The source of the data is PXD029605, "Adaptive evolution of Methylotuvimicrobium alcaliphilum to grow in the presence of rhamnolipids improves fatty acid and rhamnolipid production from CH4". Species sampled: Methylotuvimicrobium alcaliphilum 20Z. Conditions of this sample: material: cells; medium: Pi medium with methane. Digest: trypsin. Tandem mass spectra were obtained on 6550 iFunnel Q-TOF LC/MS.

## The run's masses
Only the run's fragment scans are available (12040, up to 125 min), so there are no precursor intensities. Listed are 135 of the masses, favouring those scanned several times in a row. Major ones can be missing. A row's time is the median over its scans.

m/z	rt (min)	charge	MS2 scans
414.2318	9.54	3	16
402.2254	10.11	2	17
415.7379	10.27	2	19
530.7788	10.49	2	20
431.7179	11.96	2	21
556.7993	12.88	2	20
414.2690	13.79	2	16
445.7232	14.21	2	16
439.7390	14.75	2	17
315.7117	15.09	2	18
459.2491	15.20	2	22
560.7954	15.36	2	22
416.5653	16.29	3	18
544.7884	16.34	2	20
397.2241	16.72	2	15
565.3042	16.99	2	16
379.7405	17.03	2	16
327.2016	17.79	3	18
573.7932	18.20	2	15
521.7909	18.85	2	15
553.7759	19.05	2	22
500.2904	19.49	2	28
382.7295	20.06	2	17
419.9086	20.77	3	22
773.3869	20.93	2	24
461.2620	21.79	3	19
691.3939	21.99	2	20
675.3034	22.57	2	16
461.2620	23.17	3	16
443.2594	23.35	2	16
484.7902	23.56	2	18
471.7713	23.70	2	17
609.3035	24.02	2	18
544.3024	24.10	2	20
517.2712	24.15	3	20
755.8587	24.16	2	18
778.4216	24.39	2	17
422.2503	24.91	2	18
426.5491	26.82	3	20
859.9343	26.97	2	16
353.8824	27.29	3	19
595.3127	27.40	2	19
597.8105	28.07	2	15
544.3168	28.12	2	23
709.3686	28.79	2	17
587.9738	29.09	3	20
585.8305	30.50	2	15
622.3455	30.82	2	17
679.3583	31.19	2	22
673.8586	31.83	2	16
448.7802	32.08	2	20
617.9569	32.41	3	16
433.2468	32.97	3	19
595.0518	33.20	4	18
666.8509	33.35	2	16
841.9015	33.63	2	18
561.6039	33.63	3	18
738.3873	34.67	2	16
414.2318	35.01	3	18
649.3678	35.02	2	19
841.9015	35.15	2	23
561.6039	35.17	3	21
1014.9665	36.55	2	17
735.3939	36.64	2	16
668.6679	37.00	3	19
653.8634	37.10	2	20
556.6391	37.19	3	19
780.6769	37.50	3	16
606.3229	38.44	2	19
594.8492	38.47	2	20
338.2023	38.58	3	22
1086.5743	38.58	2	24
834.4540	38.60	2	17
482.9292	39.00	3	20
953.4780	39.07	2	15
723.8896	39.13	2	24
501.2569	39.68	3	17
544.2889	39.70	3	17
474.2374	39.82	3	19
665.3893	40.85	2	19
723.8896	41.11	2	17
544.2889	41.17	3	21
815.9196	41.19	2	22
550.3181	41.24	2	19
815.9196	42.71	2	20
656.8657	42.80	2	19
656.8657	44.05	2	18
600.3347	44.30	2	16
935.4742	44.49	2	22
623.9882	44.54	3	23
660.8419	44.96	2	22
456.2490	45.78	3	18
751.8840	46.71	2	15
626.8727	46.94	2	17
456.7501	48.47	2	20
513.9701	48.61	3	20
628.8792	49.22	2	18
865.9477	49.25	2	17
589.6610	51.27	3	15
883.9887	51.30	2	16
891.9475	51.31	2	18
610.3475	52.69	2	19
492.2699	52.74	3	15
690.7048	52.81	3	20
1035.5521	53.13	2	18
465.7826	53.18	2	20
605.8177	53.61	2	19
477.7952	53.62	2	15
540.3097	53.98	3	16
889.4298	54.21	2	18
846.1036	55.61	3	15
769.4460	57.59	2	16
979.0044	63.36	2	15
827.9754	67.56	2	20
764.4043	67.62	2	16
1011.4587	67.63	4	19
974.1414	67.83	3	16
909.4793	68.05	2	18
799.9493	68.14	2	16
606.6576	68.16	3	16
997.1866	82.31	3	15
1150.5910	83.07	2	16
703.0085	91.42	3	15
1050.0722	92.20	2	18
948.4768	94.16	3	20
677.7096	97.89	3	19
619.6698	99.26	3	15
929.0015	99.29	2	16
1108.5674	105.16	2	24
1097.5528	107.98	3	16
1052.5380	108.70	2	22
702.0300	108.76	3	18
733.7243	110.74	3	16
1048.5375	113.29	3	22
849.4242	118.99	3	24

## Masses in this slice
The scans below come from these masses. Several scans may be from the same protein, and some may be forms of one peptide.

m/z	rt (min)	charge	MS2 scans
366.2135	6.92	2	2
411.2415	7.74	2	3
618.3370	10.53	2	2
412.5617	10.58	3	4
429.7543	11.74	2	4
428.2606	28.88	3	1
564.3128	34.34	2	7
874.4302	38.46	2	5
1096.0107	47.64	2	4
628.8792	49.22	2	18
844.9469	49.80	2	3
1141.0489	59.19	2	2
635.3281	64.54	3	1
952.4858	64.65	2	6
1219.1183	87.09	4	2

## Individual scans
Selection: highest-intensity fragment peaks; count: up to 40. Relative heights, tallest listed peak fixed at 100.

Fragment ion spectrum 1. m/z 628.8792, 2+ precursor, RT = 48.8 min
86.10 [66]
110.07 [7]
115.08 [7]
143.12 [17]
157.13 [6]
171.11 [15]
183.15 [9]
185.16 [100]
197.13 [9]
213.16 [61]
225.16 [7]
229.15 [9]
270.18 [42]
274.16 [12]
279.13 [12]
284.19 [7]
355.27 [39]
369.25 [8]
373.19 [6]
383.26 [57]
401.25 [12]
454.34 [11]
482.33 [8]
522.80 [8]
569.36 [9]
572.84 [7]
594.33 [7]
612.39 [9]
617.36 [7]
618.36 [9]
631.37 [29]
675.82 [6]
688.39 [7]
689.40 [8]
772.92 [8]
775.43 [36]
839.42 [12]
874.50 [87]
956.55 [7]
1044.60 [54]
Ion assignments: {"imm(L/I)": 86.10, "a2": 185.16, "b2": 213.16, "b3": 270.18, "a4": 355.27, "int(VGIV)": 369.25, "b4": 383.26, "a5": 454.34, "b5": 482.33, "y10^2": 522.80, "b6": 569.36, "y5": 617.36, "y6": 688.39, "y7": 775.43, "y8": 874.50, "y10": 1044.60}
Plausible peptides:
1. LVGIVSATDILR - 0.99
Source protein: CBS domain containing membrane protein (MEALZ_3531, G4SVV8)

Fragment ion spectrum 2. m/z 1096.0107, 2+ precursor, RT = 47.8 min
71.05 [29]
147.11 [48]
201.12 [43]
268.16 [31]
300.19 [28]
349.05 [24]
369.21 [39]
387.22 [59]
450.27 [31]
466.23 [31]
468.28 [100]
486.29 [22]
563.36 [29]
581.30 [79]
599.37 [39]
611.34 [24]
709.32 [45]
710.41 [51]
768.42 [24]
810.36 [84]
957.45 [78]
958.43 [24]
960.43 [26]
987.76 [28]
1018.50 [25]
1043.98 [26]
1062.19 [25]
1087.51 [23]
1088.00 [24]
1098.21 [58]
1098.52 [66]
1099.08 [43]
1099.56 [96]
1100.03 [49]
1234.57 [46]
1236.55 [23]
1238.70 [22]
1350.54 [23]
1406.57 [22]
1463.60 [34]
Ion assignments: {"y1": 147.11, "b2": 201.12, "b3": 300.19, "b4-18": 369.21, "b4": 387.22, "y4": 466.23, "b5-18": 468.28, "b5": 486.29, "b6": 599.37, "y7": 709.32, "b7-18": 710.41, "y8": 810.36, "p-17^2": 1087.51, "b12": 1234.57, "y13": 1406.57, "y14": 1463.60}
Plausible peptides:
1. TVVSVLEGGDNYFTGADMSTK - 0.99
Source protein: Nitrite reductase [NAD(P)H] large subunit (nirB, G4SVJ2)

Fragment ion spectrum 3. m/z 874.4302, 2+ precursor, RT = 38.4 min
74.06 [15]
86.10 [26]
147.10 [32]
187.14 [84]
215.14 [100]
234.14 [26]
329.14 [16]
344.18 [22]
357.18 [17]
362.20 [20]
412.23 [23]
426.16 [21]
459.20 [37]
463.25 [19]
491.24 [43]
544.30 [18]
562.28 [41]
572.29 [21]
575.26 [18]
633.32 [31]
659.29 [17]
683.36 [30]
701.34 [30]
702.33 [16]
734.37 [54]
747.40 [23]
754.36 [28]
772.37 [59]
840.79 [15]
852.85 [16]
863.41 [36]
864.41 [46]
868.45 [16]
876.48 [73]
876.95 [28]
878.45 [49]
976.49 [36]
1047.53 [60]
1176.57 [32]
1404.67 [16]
Ion assignments: {"a1": 74.06, "imm(L/I)": 86.10, "a2": 187.14, "b2": 215.14, "y2": 234.14, "int(AEQ)": 329.14, "b3": 344.18, "y3": 362.20, "b4": 459.20, "y4": 491.24, "a5": 544.30, "y5": 562.28, "b5": 572.29, "y6": 633.32, "b6": 701.34, "y7": 734.37, "b7-18": 754.36, "b7": 772.37, "y8": 863.41, "y9": 976.49, "y10": 1047.53, "y11": 1176.57, "y13": 1404.67}
Plausible peptides:
1. TIEDLEAIETAAEQSK - 0.99
Source protein: Nitrite reductase [NAD(P)H] large subunit (nirB, G4SVJ2)

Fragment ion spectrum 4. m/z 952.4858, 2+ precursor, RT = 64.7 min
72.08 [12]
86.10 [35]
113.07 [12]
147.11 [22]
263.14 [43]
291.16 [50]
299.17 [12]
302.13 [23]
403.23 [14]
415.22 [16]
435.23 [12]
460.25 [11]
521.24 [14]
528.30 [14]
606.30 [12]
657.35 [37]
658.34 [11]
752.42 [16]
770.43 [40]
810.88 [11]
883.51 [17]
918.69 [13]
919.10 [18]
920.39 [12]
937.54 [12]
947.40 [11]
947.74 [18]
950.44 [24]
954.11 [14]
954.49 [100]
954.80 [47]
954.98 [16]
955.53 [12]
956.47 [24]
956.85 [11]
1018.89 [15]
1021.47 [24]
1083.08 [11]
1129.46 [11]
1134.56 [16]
Ion assignments: {"imm(V)": 72.08, "imm(L/I)": 86.10, "y1": 147.11, "y3": 291.16, "b3": 302.13, "b4": 415.22, "b5": 528.30, "y6": 606.30, "b6": 657.35, "b7-18": 752.42, "b7": 770.43, "b8": 883.51, "y9": 950.44, "y10": 1021.47, "y11": 1134.56}
Plausible peptides:
1. ATELLELIAQESSEVGSK - 0.90
Source protein: Uncharacterized protein (MEALZ_2806, G4SZN2)

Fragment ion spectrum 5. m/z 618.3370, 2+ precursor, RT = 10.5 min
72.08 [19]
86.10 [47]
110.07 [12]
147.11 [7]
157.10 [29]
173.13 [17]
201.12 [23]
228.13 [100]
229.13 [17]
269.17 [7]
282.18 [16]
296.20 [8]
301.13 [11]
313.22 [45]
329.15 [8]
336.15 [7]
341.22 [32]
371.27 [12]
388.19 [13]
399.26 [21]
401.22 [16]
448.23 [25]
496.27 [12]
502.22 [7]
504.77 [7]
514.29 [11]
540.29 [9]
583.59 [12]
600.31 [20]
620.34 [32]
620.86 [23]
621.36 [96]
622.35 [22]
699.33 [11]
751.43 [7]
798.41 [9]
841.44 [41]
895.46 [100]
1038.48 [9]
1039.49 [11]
Ion assignments: {"imm(V)": 72.08, "imm(L/I)": 86.10, "imm(H)": 110.07, "y1": 147.11, "b2": 157.10, "b3": 228.13, "int(ALP)": 282.18, "int(PVV)": 296.20, "a4": 313.22, "b4": 341.22, "y8^2": 448.23, "y9-17^2": 496.27, "y9^2": 504.77, "y10^2": 540.29, "y6": 699.33, "b8": 751.43, "y7": 798.41, "y8": 895.46}
Plausible peptides:
1. VGALPVVDHNSK - 0.99
Source protein: CBS domain containing membrane protein (MEALZ_3531, G4SVV8)

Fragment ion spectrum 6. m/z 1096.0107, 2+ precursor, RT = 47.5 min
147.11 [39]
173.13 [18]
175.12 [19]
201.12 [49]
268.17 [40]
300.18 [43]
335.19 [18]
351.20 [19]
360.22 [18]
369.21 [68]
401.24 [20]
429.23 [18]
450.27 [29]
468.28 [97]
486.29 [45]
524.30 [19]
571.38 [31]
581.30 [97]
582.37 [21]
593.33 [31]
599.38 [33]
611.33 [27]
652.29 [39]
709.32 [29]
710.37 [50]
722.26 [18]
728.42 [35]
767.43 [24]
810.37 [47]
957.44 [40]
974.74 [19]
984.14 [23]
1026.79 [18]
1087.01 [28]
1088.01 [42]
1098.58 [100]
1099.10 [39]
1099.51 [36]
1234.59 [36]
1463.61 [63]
The same precursor as scan 2 and at about the same time. Recurring here: that scan's b2, b5, b6, b12, y1, y7, y8 and y14.
Ion assignments: {"y1": 147.11, "a2": 173.13, "b2": 201.12, "y3": 335.19, "b4-18": 369.21, "b5-18": 468.28, "b5": 486.29, "a6": 571.38, "b6": 599.38, "y6": 652.29, "y7": 709.32, "b7": 728.42, "b8-18": 767.43, "y8": 810.37, "y9": 957.44, "p-18^2": 1087.01, "b12": 1234.59, "y14": 1463.61}
Plausible peptides:
1. TVVSVLEGGDNYFTGADMSTK - 0.99
Source protein: Nitrite reductase [NAD(P)H] large subunit (nirB, G4SVJ2)

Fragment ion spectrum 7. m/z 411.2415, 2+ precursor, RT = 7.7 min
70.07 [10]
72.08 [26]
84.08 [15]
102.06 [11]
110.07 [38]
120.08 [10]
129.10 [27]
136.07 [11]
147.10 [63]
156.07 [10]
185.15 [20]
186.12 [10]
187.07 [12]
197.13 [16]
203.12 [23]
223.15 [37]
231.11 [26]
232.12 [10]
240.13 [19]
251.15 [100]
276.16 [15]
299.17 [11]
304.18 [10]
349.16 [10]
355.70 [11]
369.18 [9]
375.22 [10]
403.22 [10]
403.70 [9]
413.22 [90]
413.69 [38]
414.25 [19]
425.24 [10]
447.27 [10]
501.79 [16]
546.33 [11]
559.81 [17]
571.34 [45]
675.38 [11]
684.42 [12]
Ion assignments: {"imm(P)": 70.07, "imm(V)": 72.08, "imm(K-17)": 84.08, "imm(E)": 102.06, "imm(H)": 110.07, "y1-18": 129.10, "a2": 223.15, "b2": 251.15, "y3": 375.22, "int(PVVE)": 425.24, "b4": 447.27, "b5": 546.33, "y5": 571.34, "b6": 675.38, "y6": 684.42}
Plausible peptides:
1. HLPVVEK - 0.90
Source protein: CBS domain containing membrane protein (MEALZ_3531, G4SVV8)

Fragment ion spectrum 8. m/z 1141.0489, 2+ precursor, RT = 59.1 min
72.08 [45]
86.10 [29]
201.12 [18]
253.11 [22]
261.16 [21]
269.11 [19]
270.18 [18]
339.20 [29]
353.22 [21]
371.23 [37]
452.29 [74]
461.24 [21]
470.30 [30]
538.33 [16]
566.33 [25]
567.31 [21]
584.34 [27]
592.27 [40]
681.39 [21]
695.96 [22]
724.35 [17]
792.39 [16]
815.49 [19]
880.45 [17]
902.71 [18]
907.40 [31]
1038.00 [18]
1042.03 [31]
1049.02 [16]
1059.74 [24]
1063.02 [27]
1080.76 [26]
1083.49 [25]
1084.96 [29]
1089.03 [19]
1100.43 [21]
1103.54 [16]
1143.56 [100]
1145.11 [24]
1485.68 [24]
Ion assignments: {"imm(V)": 72.08, "imm(L/I)": 86.10, "int(TV)": 201.12, "y2": 261.16, "b3": 270.18, "b4-18": 353.22, "b4": 371.23, "b5-18": 452.29, "y4": 461.24, "b5": 470.30, "b6-18": 566.33, "b6-17": 567.31, "b6": 584.34, "y5": 592.27, "b7": 681.39, "y7": 792.39, "b9-17": 880.45, "y20^2": 1063.02, "y21-18^2": 1103.54, "y14": 1485.68}
Plausible peptides:
1. GVLTVNPDTYASEAASIMAENK - 0.99
Source protein: CBS domain containing membrane protein (MEALZ_3531, G4SVV8)

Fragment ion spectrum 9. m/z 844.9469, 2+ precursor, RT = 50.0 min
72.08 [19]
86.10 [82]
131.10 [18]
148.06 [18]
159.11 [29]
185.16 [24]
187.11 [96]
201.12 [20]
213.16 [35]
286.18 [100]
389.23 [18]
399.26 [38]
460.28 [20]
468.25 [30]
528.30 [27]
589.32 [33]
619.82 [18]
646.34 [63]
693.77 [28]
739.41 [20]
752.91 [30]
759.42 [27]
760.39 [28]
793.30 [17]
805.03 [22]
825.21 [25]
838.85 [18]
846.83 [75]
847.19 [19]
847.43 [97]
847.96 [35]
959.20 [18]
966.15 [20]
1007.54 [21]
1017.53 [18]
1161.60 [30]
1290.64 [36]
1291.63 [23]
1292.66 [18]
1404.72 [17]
Ion assignments: {"imm(V)": 72.08, "imm(L/I)": 86.10, "a2": 159.11, "int(VI-28)": 185.16, "b2": 187.11, "int(SL)": 201.12, "int(VI)": 213.16, "b3": 286.18, "y3": 389.23, "b4": 399.26, "y4": 460.28, "b5": 528.30, "y5": 589.32, "y6": 646.34, "y7": 759.42, "y11": 1161.60, "y12": 1290.64}
Plausible peptides:
1. SVVIEDSLSIGEALEK - 0.99
Source protein: Nitrite reductase [NAD(P)H] large subunit (nirB, G4SVJ2)

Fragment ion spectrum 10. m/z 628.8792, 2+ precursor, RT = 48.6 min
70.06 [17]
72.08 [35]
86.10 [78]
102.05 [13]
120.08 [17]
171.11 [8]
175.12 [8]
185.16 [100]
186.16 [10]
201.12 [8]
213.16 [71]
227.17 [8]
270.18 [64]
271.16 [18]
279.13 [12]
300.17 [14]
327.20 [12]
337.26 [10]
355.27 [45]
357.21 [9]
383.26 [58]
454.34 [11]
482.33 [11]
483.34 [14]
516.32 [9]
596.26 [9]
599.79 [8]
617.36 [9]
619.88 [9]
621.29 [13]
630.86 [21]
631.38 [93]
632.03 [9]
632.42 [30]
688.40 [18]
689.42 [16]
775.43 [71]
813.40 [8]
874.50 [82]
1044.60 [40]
The same precursor as scan 1 and at about the same time. Recurring here: scan 1's b3, b4, b5, y5, y6, y7, y8 and y10.
Ion assignments: {"imm(V)": 72.08, "imm(L/I)": 86.10, "int(GI)": 171.11, "y1": 175.12, "a2": 185.16, "b2": 213.16, "int(IL)": 227.17, "b3": 270.18, "a4": 355.27, "int(GIVS)": 357.21, "b4": 383.26, "a5": 454.34, "b5": 482.33, "y4": 516.32, "y5": 617.36, "p-18^2": 619.88, "y6": 688.40, "y7": 775.43, "y8": 874.50, "y10": 1044.60}
Plausible peptides:
1. LVGIVSATDILR - 0.99
Source protein: CBS domain containing membrane protein (MEALZ_3531, G4SVV8)

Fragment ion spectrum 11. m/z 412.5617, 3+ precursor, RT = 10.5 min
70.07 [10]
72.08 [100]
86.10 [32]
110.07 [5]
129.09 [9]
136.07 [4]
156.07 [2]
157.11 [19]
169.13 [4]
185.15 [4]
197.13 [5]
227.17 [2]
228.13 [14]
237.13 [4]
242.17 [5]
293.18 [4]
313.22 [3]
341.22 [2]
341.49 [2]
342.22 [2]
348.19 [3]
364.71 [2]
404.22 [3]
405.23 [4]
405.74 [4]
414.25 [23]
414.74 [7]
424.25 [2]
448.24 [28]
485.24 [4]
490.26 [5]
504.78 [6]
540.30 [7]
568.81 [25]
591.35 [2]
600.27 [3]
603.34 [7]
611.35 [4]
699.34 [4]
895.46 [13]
Same neutral mass as scan 5, in a different charge state and at about the same time. Shared peaks include scan 5's b3, b4, y6, y8, y8^2, y9^2 and y10^2.
Ion assignments: {"imm(P)": 70.07, "imm(V)": 72.08, "imm(L/I)": 86.10, "imm(H)": 110.07, "int(PV-28)": 169.13, "int(PV)": 197.13, "b3": 228.13, "a4": 313.22, "b4": 341.22, "y3": 348.19, "y8^2": 448.24, "y4": 485.24, "y9^2": 504.78, "y10^2": 540.30, "y11^2": 568.81, "y5": 600.27, "y6": 699.34, "y8": 895.46}
Plausible peptides:
1. VGALPVVDHNSK - 0.99
Source protein: CBS domain containing membrane protein (MEALZ_3531, G4SVV8)

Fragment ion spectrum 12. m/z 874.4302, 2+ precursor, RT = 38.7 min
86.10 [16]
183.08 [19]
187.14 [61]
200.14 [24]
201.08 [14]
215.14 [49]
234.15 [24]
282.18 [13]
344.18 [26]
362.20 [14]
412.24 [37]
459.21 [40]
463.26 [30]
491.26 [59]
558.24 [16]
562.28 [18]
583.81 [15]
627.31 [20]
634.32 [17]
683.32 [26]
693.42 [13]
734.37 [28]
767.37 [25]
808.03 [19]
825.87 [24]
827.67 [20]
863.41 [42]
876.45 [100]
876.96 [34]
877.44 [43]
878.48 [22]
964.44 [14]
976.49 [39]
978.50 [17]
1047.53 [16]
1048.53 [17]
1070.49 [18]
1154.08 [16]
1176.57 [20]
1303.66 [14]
Same precursor as scan 3 and at about the same time. The peaks in common include that scan's y2, y3, y5, y7, y8, y9, y10 and y11.
Ion assignments: {"imm(L/I)": 86.10, "a2": 187.14, "b2": 215.14, "y2": 234.15, "b3": 344.18, "y3": 362.20, "b4": 459.21, "y5": 562.28, "b6-18": 683.32, "y7": 734.37, "y14^2": 767.37, "y8": 863.41, "y9": 976.49, "y10": 1047.53, "y10 iso1": 1048.53, "y11": 1176.57}
Plausible peptides:
1. TIEDLEAIETAAEQSK - 0.99
Source protein: Nitrite reductase [NAD(P)H] large subunit (nirB, G4SVJ2)

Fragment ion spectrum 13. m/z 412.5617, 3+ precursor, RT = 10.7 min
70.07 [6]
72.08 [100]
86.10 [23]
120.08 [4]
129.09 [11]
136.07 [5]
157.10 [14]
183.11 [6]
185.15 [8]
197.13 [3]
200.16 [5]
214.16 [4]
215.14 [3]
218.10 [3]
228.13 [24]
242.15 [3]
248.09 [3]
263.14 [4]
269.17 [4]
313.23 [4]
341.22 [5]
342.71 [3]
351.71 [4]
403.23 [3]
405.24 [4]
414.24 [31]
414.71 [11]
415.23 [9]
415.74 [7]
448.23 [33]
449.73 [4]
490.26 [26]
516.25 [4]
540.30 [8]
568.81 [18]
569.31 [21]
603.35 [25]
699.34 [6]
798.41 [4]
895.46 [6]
The same precursor as scan 11 and at about the same time. Recurring here: that scan's b3, b4, y6, y8, y8^2, y10^2 and y11^2.
Ion assignments: {"imm(P)": 70.07, "imm(V)": 72.08, "imm(L/I)": 86.10, "int(PV)": 197.13, "b3": 228.13, "int(GAL)": 242.15, "b4": 341.22, "y8^2": 448.23, "y10^2": 540.30, "y11^2": 568.81, "y11^2 iso1": 569.31, "y6": 699.34, "y7": 798.41, "y8": 895.46}
Plausible peptides:
1. VGALPVVDHNSK - 0.99
Source protein: CBS domain containing membrane protein (MEALZ_3531, G4SVV8)

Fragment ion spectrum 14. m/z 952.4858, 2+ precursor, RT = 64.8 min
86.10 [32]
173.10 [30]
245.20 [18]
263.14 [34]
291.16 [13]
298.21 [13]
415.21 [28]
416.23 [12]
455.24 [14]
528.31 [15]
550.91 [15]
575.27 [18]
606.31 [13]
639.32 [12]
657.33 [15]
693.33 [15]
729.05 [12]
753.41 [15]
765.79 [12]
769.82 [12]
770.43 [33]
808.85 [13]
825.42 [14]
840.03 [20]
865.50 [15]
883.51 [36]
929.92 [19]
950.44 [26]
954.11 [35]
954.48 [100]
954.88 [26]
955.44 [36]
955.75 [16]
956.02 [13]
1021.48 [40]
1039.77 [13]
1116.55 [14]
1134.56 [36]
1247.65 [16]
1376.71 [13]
Same precursor as scan 4 and at about the same time. The peaks in common include that scan's b6, b7, b8, y3, y6, y9, y10 and y11.
Ion assignments: {"imm(L/I)": 86.10, "b2": 173.10, "y3": 291.16, "int(LIA)": 298.21, "b4": 415.21, "b5": 528.31, "y6": 606.31, "b6-18": 639.32, "b6": 657.33, "y7": 693.33, "b7": 770.43, "b8-18": 865.50, "b8": 883.51, "y9": 950.44, "y10": 1021.48, "y11-18": 1116.55, "y11": 1134.56, "y12": 1247.65, "y13": 1376.71}
Plausible peptides:
1. ATELLELIAQESSEVGSK - 0.90
Source protein: Uncharacterized protein (MEALZ_2806, G4SZN2)

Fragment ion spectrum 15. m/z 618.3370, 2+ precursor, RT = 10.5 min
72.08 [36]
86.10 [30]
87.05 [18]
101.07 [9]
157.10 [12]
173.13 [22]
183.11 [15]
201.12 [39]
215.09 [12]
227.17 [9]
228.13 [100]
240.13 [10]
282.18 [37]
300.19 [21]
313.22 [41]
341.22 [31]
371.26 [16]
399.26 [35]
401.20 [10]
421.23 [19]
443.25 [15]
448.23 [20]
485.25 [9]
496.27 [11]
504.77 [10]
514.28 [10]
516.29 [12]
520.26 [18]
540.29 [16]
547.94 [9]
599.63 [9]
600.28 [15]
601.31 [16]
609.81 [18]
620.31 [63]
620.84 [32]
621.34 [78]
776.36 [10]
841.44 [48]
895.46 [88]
Same precursor as scan 5 and at about the same time. Shared peaks include that scan's b2, b3, b4, y8, y8^2, y9^2 and y10^2.
Ion assignments: {"imm(V)": 72.08, "imm(L/I)": 86.10, "imm(N)": 87.05, "b2": 157.10, "b3": 228.13, "int(ALP)": 282.18, "a4": 313.22, "b4": 341.22, "y8^2": 448.23, "y4": 485.25, "y9-17^2": 496.27, "y9^2": 504.77, "y10^2": 540.29, "y5": 600.28, "y8": 895.46}
Plausible peptides:
1. VGALPVVDHNSK - 0.90
Source protein: CBS domain containing membrane protein (MEALZ_3531, G4SVV8)

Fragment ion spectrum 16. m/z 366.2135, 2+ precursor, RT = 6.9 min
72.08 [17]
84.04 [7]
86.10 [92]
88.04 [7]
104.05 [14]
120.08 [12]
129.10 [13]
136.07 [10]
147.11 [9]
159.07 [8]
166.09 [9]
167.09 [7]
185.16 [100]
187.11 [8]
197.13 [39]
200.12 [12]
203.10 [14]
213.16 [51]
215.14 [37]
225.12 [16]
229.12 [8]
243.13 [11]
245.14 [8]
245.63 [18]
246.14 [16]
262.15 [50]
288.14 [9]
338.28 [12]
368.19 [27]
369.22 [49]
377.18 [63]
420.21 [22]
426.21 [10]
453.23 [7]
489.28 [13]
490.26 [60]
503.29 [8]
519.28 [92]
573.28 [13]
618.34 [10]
Ion assignments: {"imm(V)": 72.08, "imm(L/I)": 86.10, "imm(D)": 88.04, "y1-18": 129.10, "y1": 147.11, "a2": 185.16, "b2": 213.16, "y4": 420.21, "y5": 519.28, "y6": 618.34}
Plausible peptides:
1. LVVSADK - 0.90
Source protein: Nitrite reductase [NAD(P)H] large subunit (nirB, G4SVJ2)

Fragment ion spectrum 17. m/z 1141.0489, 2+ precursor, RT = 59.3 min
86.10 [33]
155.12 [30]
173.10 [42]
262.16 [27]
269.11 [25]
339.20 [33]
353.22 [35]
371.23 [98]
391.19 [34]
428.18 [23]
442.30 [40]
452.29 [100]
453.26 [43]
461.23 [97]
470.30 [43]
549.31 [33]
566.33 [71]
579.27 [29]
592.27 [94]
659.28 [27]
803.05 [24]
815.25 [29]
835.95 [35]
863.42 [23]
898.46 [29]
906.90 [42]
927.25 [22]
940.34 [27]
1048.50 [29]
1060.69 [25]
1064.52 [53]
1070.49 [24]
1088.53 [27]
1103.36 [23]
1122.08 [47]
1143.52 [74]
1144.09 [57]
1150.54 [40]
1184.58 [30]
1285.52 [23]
The same precursor as scan 8 and at about the same time. Recurring here: that scan's b4, b5, y4 and y5.
Ion assignments: {"imm(L/I)": 86.10, "b4-18": 353.22, "b4": 371.23, "a5": 442.30, "b5-18": 452.29, "y4": 461.23, "b5": 470.30, "b6-18": 566.33, "y5": 592.27, "y8": 863.42, "y11": 1150.54}
Plausible peptides:
1. GVLTVNPDTYASEAASIMAENK - 0.90
Source protein: CBS domain containing membrane protein (MEALZ_3531, G4SVV8)

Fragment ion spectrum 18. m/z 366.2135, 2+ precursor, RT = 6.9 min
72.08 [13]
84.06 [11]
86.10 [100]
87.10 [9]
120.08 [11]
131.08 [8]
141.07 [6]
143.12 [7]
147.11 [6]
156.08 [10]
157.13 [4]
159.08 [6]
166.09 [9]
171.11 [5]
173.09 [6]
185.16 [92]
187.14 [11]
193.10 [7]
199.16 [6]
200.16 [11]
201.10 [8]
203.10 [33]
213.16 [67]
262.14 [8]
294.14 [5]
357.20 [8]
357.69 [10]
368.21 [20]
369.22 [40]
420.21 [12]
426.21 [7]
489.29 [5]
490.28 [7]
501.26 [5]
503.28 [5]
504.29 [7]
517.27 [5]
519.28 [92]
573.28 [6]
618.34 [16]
The same precursor as scan 16 and at about the same time. The peaks in common include that scan's b2, y1, y4, y5 and y6.
Ion assignments: {"imm(V)": 72.08, "imm(L/I)": 86.10, "int(SA-28)": 131.08, "int(SA-18)": 141.07, "y1": 147.11, "int(SA)": 159.08, "a2": 185.16, "b2": 213.16, "y2": 262.14, "y4": 420.21, "y5": 519.28, "y6": 618.34}
Plausible peptides:
1. LVVSADK - 0.90
Source protein: Nitrite reductase [NAD(P)H] large subunit (nirB, G4SVJ2)

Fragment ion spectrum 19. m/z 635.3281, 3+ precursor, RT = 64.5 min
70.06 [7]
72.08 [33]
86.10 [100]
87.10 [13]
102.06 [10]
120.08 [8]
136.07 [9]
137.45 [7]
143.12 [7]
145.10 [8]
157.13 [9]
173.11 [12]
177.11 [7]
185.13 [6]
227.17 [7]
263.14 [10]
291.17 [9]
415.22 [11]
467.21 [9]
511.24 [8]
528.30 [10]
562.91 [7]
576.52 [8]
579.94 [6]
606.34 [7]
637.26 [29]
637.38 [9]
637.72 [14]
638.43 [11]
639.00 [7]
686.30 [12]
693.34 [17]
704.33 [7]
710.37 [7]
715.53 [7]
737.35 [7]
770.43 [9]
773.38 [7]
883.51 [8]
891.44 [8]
The same neutral mass as scan 4, at another charge and at about the same time. The peaks in common include scan 4's b4, b5, b7, b8 and y3.
Ion assignments: {"imm(V)": 72.08, "imm(L/I)": 86.10, "a2": 145.10, "y3": 291.17, "b4": 415.22, "y9-17^2": 467.21, "y10^2": 511.24, "b5": 528.30, "y7": 693.34, "b7": 770.43, "b8": 883.51}
Plausible peptides:
1. ATELLELIAQESSEVGSK - 0.90
Source protein: Uncharacterized protein (MEALZ_2806, G4SZN2)

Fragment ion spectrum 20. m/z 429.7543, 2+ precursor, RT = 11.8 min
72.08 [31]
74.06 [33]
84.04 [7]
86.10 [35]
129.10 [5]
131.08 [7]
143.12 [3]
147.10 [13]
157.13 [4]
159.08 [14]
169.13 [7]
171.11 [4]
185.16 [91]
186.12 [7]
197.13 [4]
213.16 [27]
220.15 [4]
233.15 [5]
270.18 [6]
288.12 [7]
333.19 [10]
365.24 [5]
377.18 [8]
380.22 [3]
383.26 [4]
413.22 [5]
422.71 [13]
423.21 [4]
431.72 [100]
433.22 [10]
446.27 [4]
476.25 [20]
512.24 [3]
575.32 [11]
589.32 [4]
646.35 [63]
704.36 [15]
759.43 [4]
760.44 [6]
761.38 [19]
Ion assignments: {"imm(V)": 72.08, "imm(L/I)": 86.10, "int(IG-28)": 143.12, "int(IG)": 171.11, "a2": 185.16, "b2": 213.16, "b3": 270.18, "y3": 377.18, "y7^2": 380.22, "b4": 383.26, "y4": 476.25, "y5": 589.32, "y6": 646.35, "y7": 759.43}
Plausible peptides:
1. VIGIVSDR - 0.99
Source protein: CBS domain containing membrane protein (MEALZ_3531, G4SVV8)

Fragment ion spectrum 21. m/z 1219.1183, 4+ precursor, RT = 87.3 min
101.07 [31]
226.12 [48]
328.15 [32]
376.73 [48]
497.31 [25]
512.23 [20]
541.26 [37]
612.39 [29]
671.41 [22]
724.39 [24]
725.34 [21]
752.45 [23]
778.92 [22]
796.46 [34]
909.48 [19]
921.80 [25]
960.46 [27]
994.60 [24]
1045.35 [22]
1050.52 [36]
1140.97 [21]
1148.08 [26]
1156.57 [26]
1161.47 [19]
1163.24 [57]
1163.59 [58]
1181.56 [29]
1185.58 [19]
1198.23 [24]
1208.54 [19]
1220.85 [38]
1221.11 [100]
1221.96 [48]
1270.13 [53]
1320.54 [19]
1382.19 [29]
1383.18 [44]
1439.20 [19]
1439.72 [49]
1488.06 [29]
Ion assignments: nothing assigned
Plausible peptides: none found

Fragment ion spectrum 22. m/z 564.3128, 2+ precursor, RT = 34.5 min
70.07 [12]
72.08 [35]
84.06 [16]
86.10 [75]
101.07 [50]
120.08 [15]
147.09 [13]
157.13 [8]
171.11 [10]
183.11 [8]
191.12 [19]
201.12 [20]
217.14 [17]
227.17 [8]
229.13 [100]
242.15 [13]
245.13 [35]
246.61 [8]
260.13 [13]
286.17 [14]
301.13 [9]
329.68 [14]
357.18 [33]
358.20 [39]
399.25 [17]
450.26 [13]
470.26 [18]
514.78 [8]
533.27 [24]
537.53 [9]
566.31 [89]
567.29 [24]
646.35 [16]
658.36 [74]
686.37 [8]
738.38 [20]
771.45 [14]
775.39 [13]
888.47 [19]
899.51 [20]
Ion assignments: {"imm(P)": 70.07, "imm(V)": 72.08, "imm(L/I)": 86.10, "imm(Q)": 101.07, "a2": 201.12, "y5^2": 329.68, "b3": 357.18, "y7^2": 450.26, "b4": 470.26, "y8^2": 514.78, "y5": 658.36, "y6": 771.45, "y7": 899.51}
Plausible peptides:
1. VEQLPSIWR - 0.95
Source protein: Nitrite reductase [NAD(P)H] large subunit (nirB, G4SVJ2)

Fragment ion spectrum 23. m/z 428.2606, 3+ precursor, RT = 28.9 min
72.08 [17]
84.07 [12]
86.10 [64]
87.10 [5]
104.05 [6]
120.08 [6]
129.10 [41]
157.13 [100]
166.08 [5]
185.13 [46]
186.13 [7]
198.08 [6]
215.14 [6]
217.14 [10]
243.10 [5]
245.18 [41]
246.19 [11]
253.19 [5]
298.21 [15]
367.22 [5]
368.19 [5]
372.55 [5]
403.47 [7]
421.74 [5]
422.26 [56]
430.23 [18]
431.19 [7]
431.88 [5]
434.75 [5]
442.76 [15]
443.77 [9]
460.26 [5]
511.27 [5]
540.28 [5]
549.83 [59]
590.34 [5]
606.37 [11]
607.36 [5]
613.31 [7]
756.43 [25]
Ion assignments: {"imm(L/I)": 86.10, "imm(L/I) iso1": 87.10, "y1-18": 129.10, "a2": 157.13, "b2": 185.13, "int(LT)": 215.14, "p-18^3": 422.26, "y8^2": 442.76, "y10^2": 549.83, "y11^2": 606.37, "y7": 756.43}
Plausible peptides:
1. ALTLKPGDLNIK - 0.90
Source protein: Uncharacterized protein (MEALZ_2806, G4SZN2)

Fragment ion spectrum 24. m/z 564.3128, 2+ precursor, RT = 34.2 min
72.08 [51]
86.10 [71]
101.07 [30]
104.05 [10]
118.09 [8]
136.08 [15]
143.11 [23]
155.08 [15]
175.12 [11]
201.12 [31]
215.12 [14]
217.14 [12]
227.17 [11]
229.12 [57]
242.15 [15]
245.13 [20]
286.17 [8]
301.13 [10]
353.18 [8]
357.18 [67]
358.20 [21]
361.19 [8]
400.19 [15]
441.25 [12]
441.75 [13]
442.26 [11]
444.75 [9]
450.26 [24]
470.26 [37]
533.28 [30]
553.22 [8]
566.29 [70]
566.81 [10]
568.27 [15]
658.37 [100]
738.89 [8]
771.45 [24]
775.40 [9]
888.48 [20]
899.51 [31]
The same precursor as scan 22 and at about the same time. Shared peaks include that scan's b3, b4, y5, y6, y7 and y7^2.
Ion assignments: {"imm(V)": 72.08, "imm(L/I)": 86.10, "imm(Q)": 101.07, "y1": 175.12, "a2": 201.12, "b2": 229.12, "int(QL)": 242.15, "b3": 357.18, "y2": 361.19, "y7-18^2": 441.25, "y7-17^2": 441.75, "a4": 442.26, "y7^2": 450.26, "b4": 470.26, "y5": 658.37, "y6": 771.45, "y7": 899.51}
Plausible peptides:
1. VEQLPSIWR - 0.99
Source protein: Nitrite reductase [NAD(P)H] large subunit (nirB, G4SVJ2)

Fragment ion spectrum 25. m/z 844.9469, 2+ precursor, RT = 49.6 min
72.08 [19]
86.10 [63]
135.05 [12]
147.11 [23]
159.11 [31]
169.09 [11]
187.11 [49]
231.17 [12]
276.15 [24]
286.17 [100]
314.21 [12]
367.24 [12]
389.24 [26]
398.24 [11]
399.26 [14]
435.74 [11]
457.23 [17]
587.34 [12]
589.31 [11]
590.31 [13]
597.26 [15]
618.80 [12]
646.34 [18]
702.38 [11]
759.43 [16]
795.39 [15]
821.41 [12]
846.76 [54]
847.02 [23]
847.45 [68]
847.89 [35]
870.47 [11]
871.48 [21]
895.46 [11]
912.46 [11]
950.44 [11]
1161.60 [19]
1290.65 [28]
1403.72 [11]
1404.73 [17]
Same precursor as scan 9 and at about the same time. Recurring here: scan 9's b4, y3, y5, y6, y7, y11 and y12.
Ion assignments: {"imm(V)": 72.08, "imm(L/I)": 86.10, "y1": 147.11, "a2": 159.11, "b2-18": 169.09, "y2": 276.15, "y3": 389.24, "b4": 399.26, "y5": 589.31, "y6": 646.34, "y7": 759.43, "b9-18": 912.46, "y11": 1161.60, "y12": 1290.65, "y13": 1403.72, "y13 iso1": 1404.73}
Plausible peptides:
1. SVVIEDSLSIGEALEK - 0.99
Source protein: Nitrite reductase [NAD(P)H] large subunit (nirB, G4SVJ2)

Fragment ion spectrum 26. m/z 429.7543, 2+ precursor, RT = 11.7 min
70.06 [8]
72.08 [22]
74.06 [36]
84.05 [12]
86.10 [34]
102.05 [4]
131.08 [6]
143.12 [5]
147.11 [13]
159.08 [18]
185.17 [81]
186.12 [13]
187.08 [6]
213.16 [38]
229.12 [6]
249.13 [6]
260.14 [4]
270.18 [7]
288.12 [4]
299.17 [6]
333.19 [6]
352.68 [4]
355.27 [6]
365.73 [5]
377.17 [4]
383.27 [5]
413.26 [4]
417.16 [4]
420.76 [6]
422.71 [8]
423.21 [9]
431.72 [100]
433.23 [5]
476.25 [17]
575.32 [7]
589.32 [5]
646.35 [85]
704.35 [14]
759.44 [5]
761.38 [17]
The same precursor as scan 20 and at about the same time. Recurring here: that scan's b2, b3, b4, y3, y4, y5, y6 and y7.
Ion assignments: {"imm(V)": 72.08, "imm(L/I)": 86.10, "a2": 185.17, "b2": 213.16, "b3": 270.18, "a4": 355.27, "y3": 377.17, "b4": 383.27, "y4": 476.25, "y5": 589.32, "y6": 646.35, "y7": 759.44}
Plausible peptides:
1. VIGIVSDR - 0.99
Source protein: CBS domain containing membrane protein (MEALZ_3531, G4SVV8)

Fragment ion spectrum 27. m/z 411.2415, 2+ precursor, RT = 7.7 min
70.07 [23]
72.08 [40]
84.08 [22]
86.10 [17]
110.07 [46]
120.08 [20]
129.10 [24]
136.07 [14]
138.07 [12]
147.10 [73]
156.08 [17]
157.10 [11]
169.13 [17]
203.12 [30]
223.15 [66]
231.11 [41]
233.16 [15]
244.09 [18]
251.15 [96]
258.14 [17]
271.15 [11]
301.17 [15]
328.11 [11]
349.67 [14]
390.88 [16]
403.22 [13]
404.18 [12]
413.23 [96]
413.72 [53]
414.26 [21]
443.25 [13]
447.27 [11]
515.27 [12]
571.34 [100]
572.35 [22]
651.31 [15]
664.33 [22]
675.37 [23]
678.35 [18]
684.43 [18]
Same precursor as scan 7 and at about the same time. The peaks in common include scan 7's b2, b4, b6, y5 and y6.
Ion assignments: {"imm(P)": 70.07, "imm(V)": 72.08, "imm(K-17)": 84.08, "imm(L/I)": 86.10, "imm(H)": 110.07, "y1-18": 129.10, "a2": 223.15, "b2": 251.15, "y2-18": 258.14, "b4": 447.27, "y5": 571.34, "b6": 675.37, "y6": 684.43}
Plausible peptides:
1. HLPVVEK - 0.90
Source protein: CBS domain containing membrane protein (MEALZ_3531, G4SVV8)

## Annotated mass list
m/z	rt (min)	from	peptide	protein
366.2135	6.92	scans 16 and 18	LVVSADK	nirB
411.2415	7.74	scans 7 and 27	HLPVVEK	CBS domain containing membrane protein (G4SVV8)
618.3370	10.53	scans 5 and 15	VGALPVVDHNSK	CBS domain containing membrane protein (G4SVV8)
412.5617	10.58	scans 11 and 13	VGALPVVDHNSK	CBS domain containing membrane protein (G4SVV8)
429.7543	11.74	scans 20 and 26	VIGIVSDR	CBS domain containing membrane protein (G4SVV8)
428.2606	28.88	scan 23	ALTLKPGDLNIK	Uncharacterized protein (G4SZN2)
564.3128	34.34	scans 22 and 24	VEQLPSIWR	nirB
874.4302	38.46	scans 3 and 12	TIEDLEAIETAAEQSK	nirB
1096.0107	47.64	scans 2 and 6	TVVSVLEGGDNYFTGADMSTK	nirB
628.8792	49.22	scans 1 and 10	LVGIVSATDILR	CBS domain containing membrane protein (G4SVV8)
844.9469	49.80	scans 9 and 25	SVVIEDSLSIGEALEK	nirB
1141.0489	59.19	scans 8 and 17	GVLTVNPDTYASEAASIMAENK	CBS domain containing membrane protein (G4SVV8)
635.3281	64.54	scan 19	ATELLELIAQESSEVGSK	Uncharacterized protein (G4SZN2)
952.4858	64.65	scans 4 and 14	ATELLELIAQESSEVGSK	Uncharacterized protein (G4SZN2)
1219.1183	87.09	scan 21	unknown	-

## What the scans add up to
- Scans 1, 5, 7, 8, 10, 11, 13, 15, 17, 20, 26 and 27: 5 peptides of CBS domain containing membrane protein (MEALZ_3531, G4SVV8). These scans cover residues 34-40, 43-50 and 88-133 of its 156 residues.
- Scans 2, 3, 6, 9, 12, 16, 18, 22, 24 and 25: 5 peptides of Nitrite reductase [NAD(P)H] large subunit (nirB, G4SVJ2). These scans cover residues 132-147, 302-322, 359-365, 609-617 and 765-780 of its 851 residues.
- Scans 4, 14, 19 and 23: 2 peptides of Uncharacterized protein (MEALZ_2806, G4SZN2). These scans cover residues 509-520 and 536-553 of its 564 residues.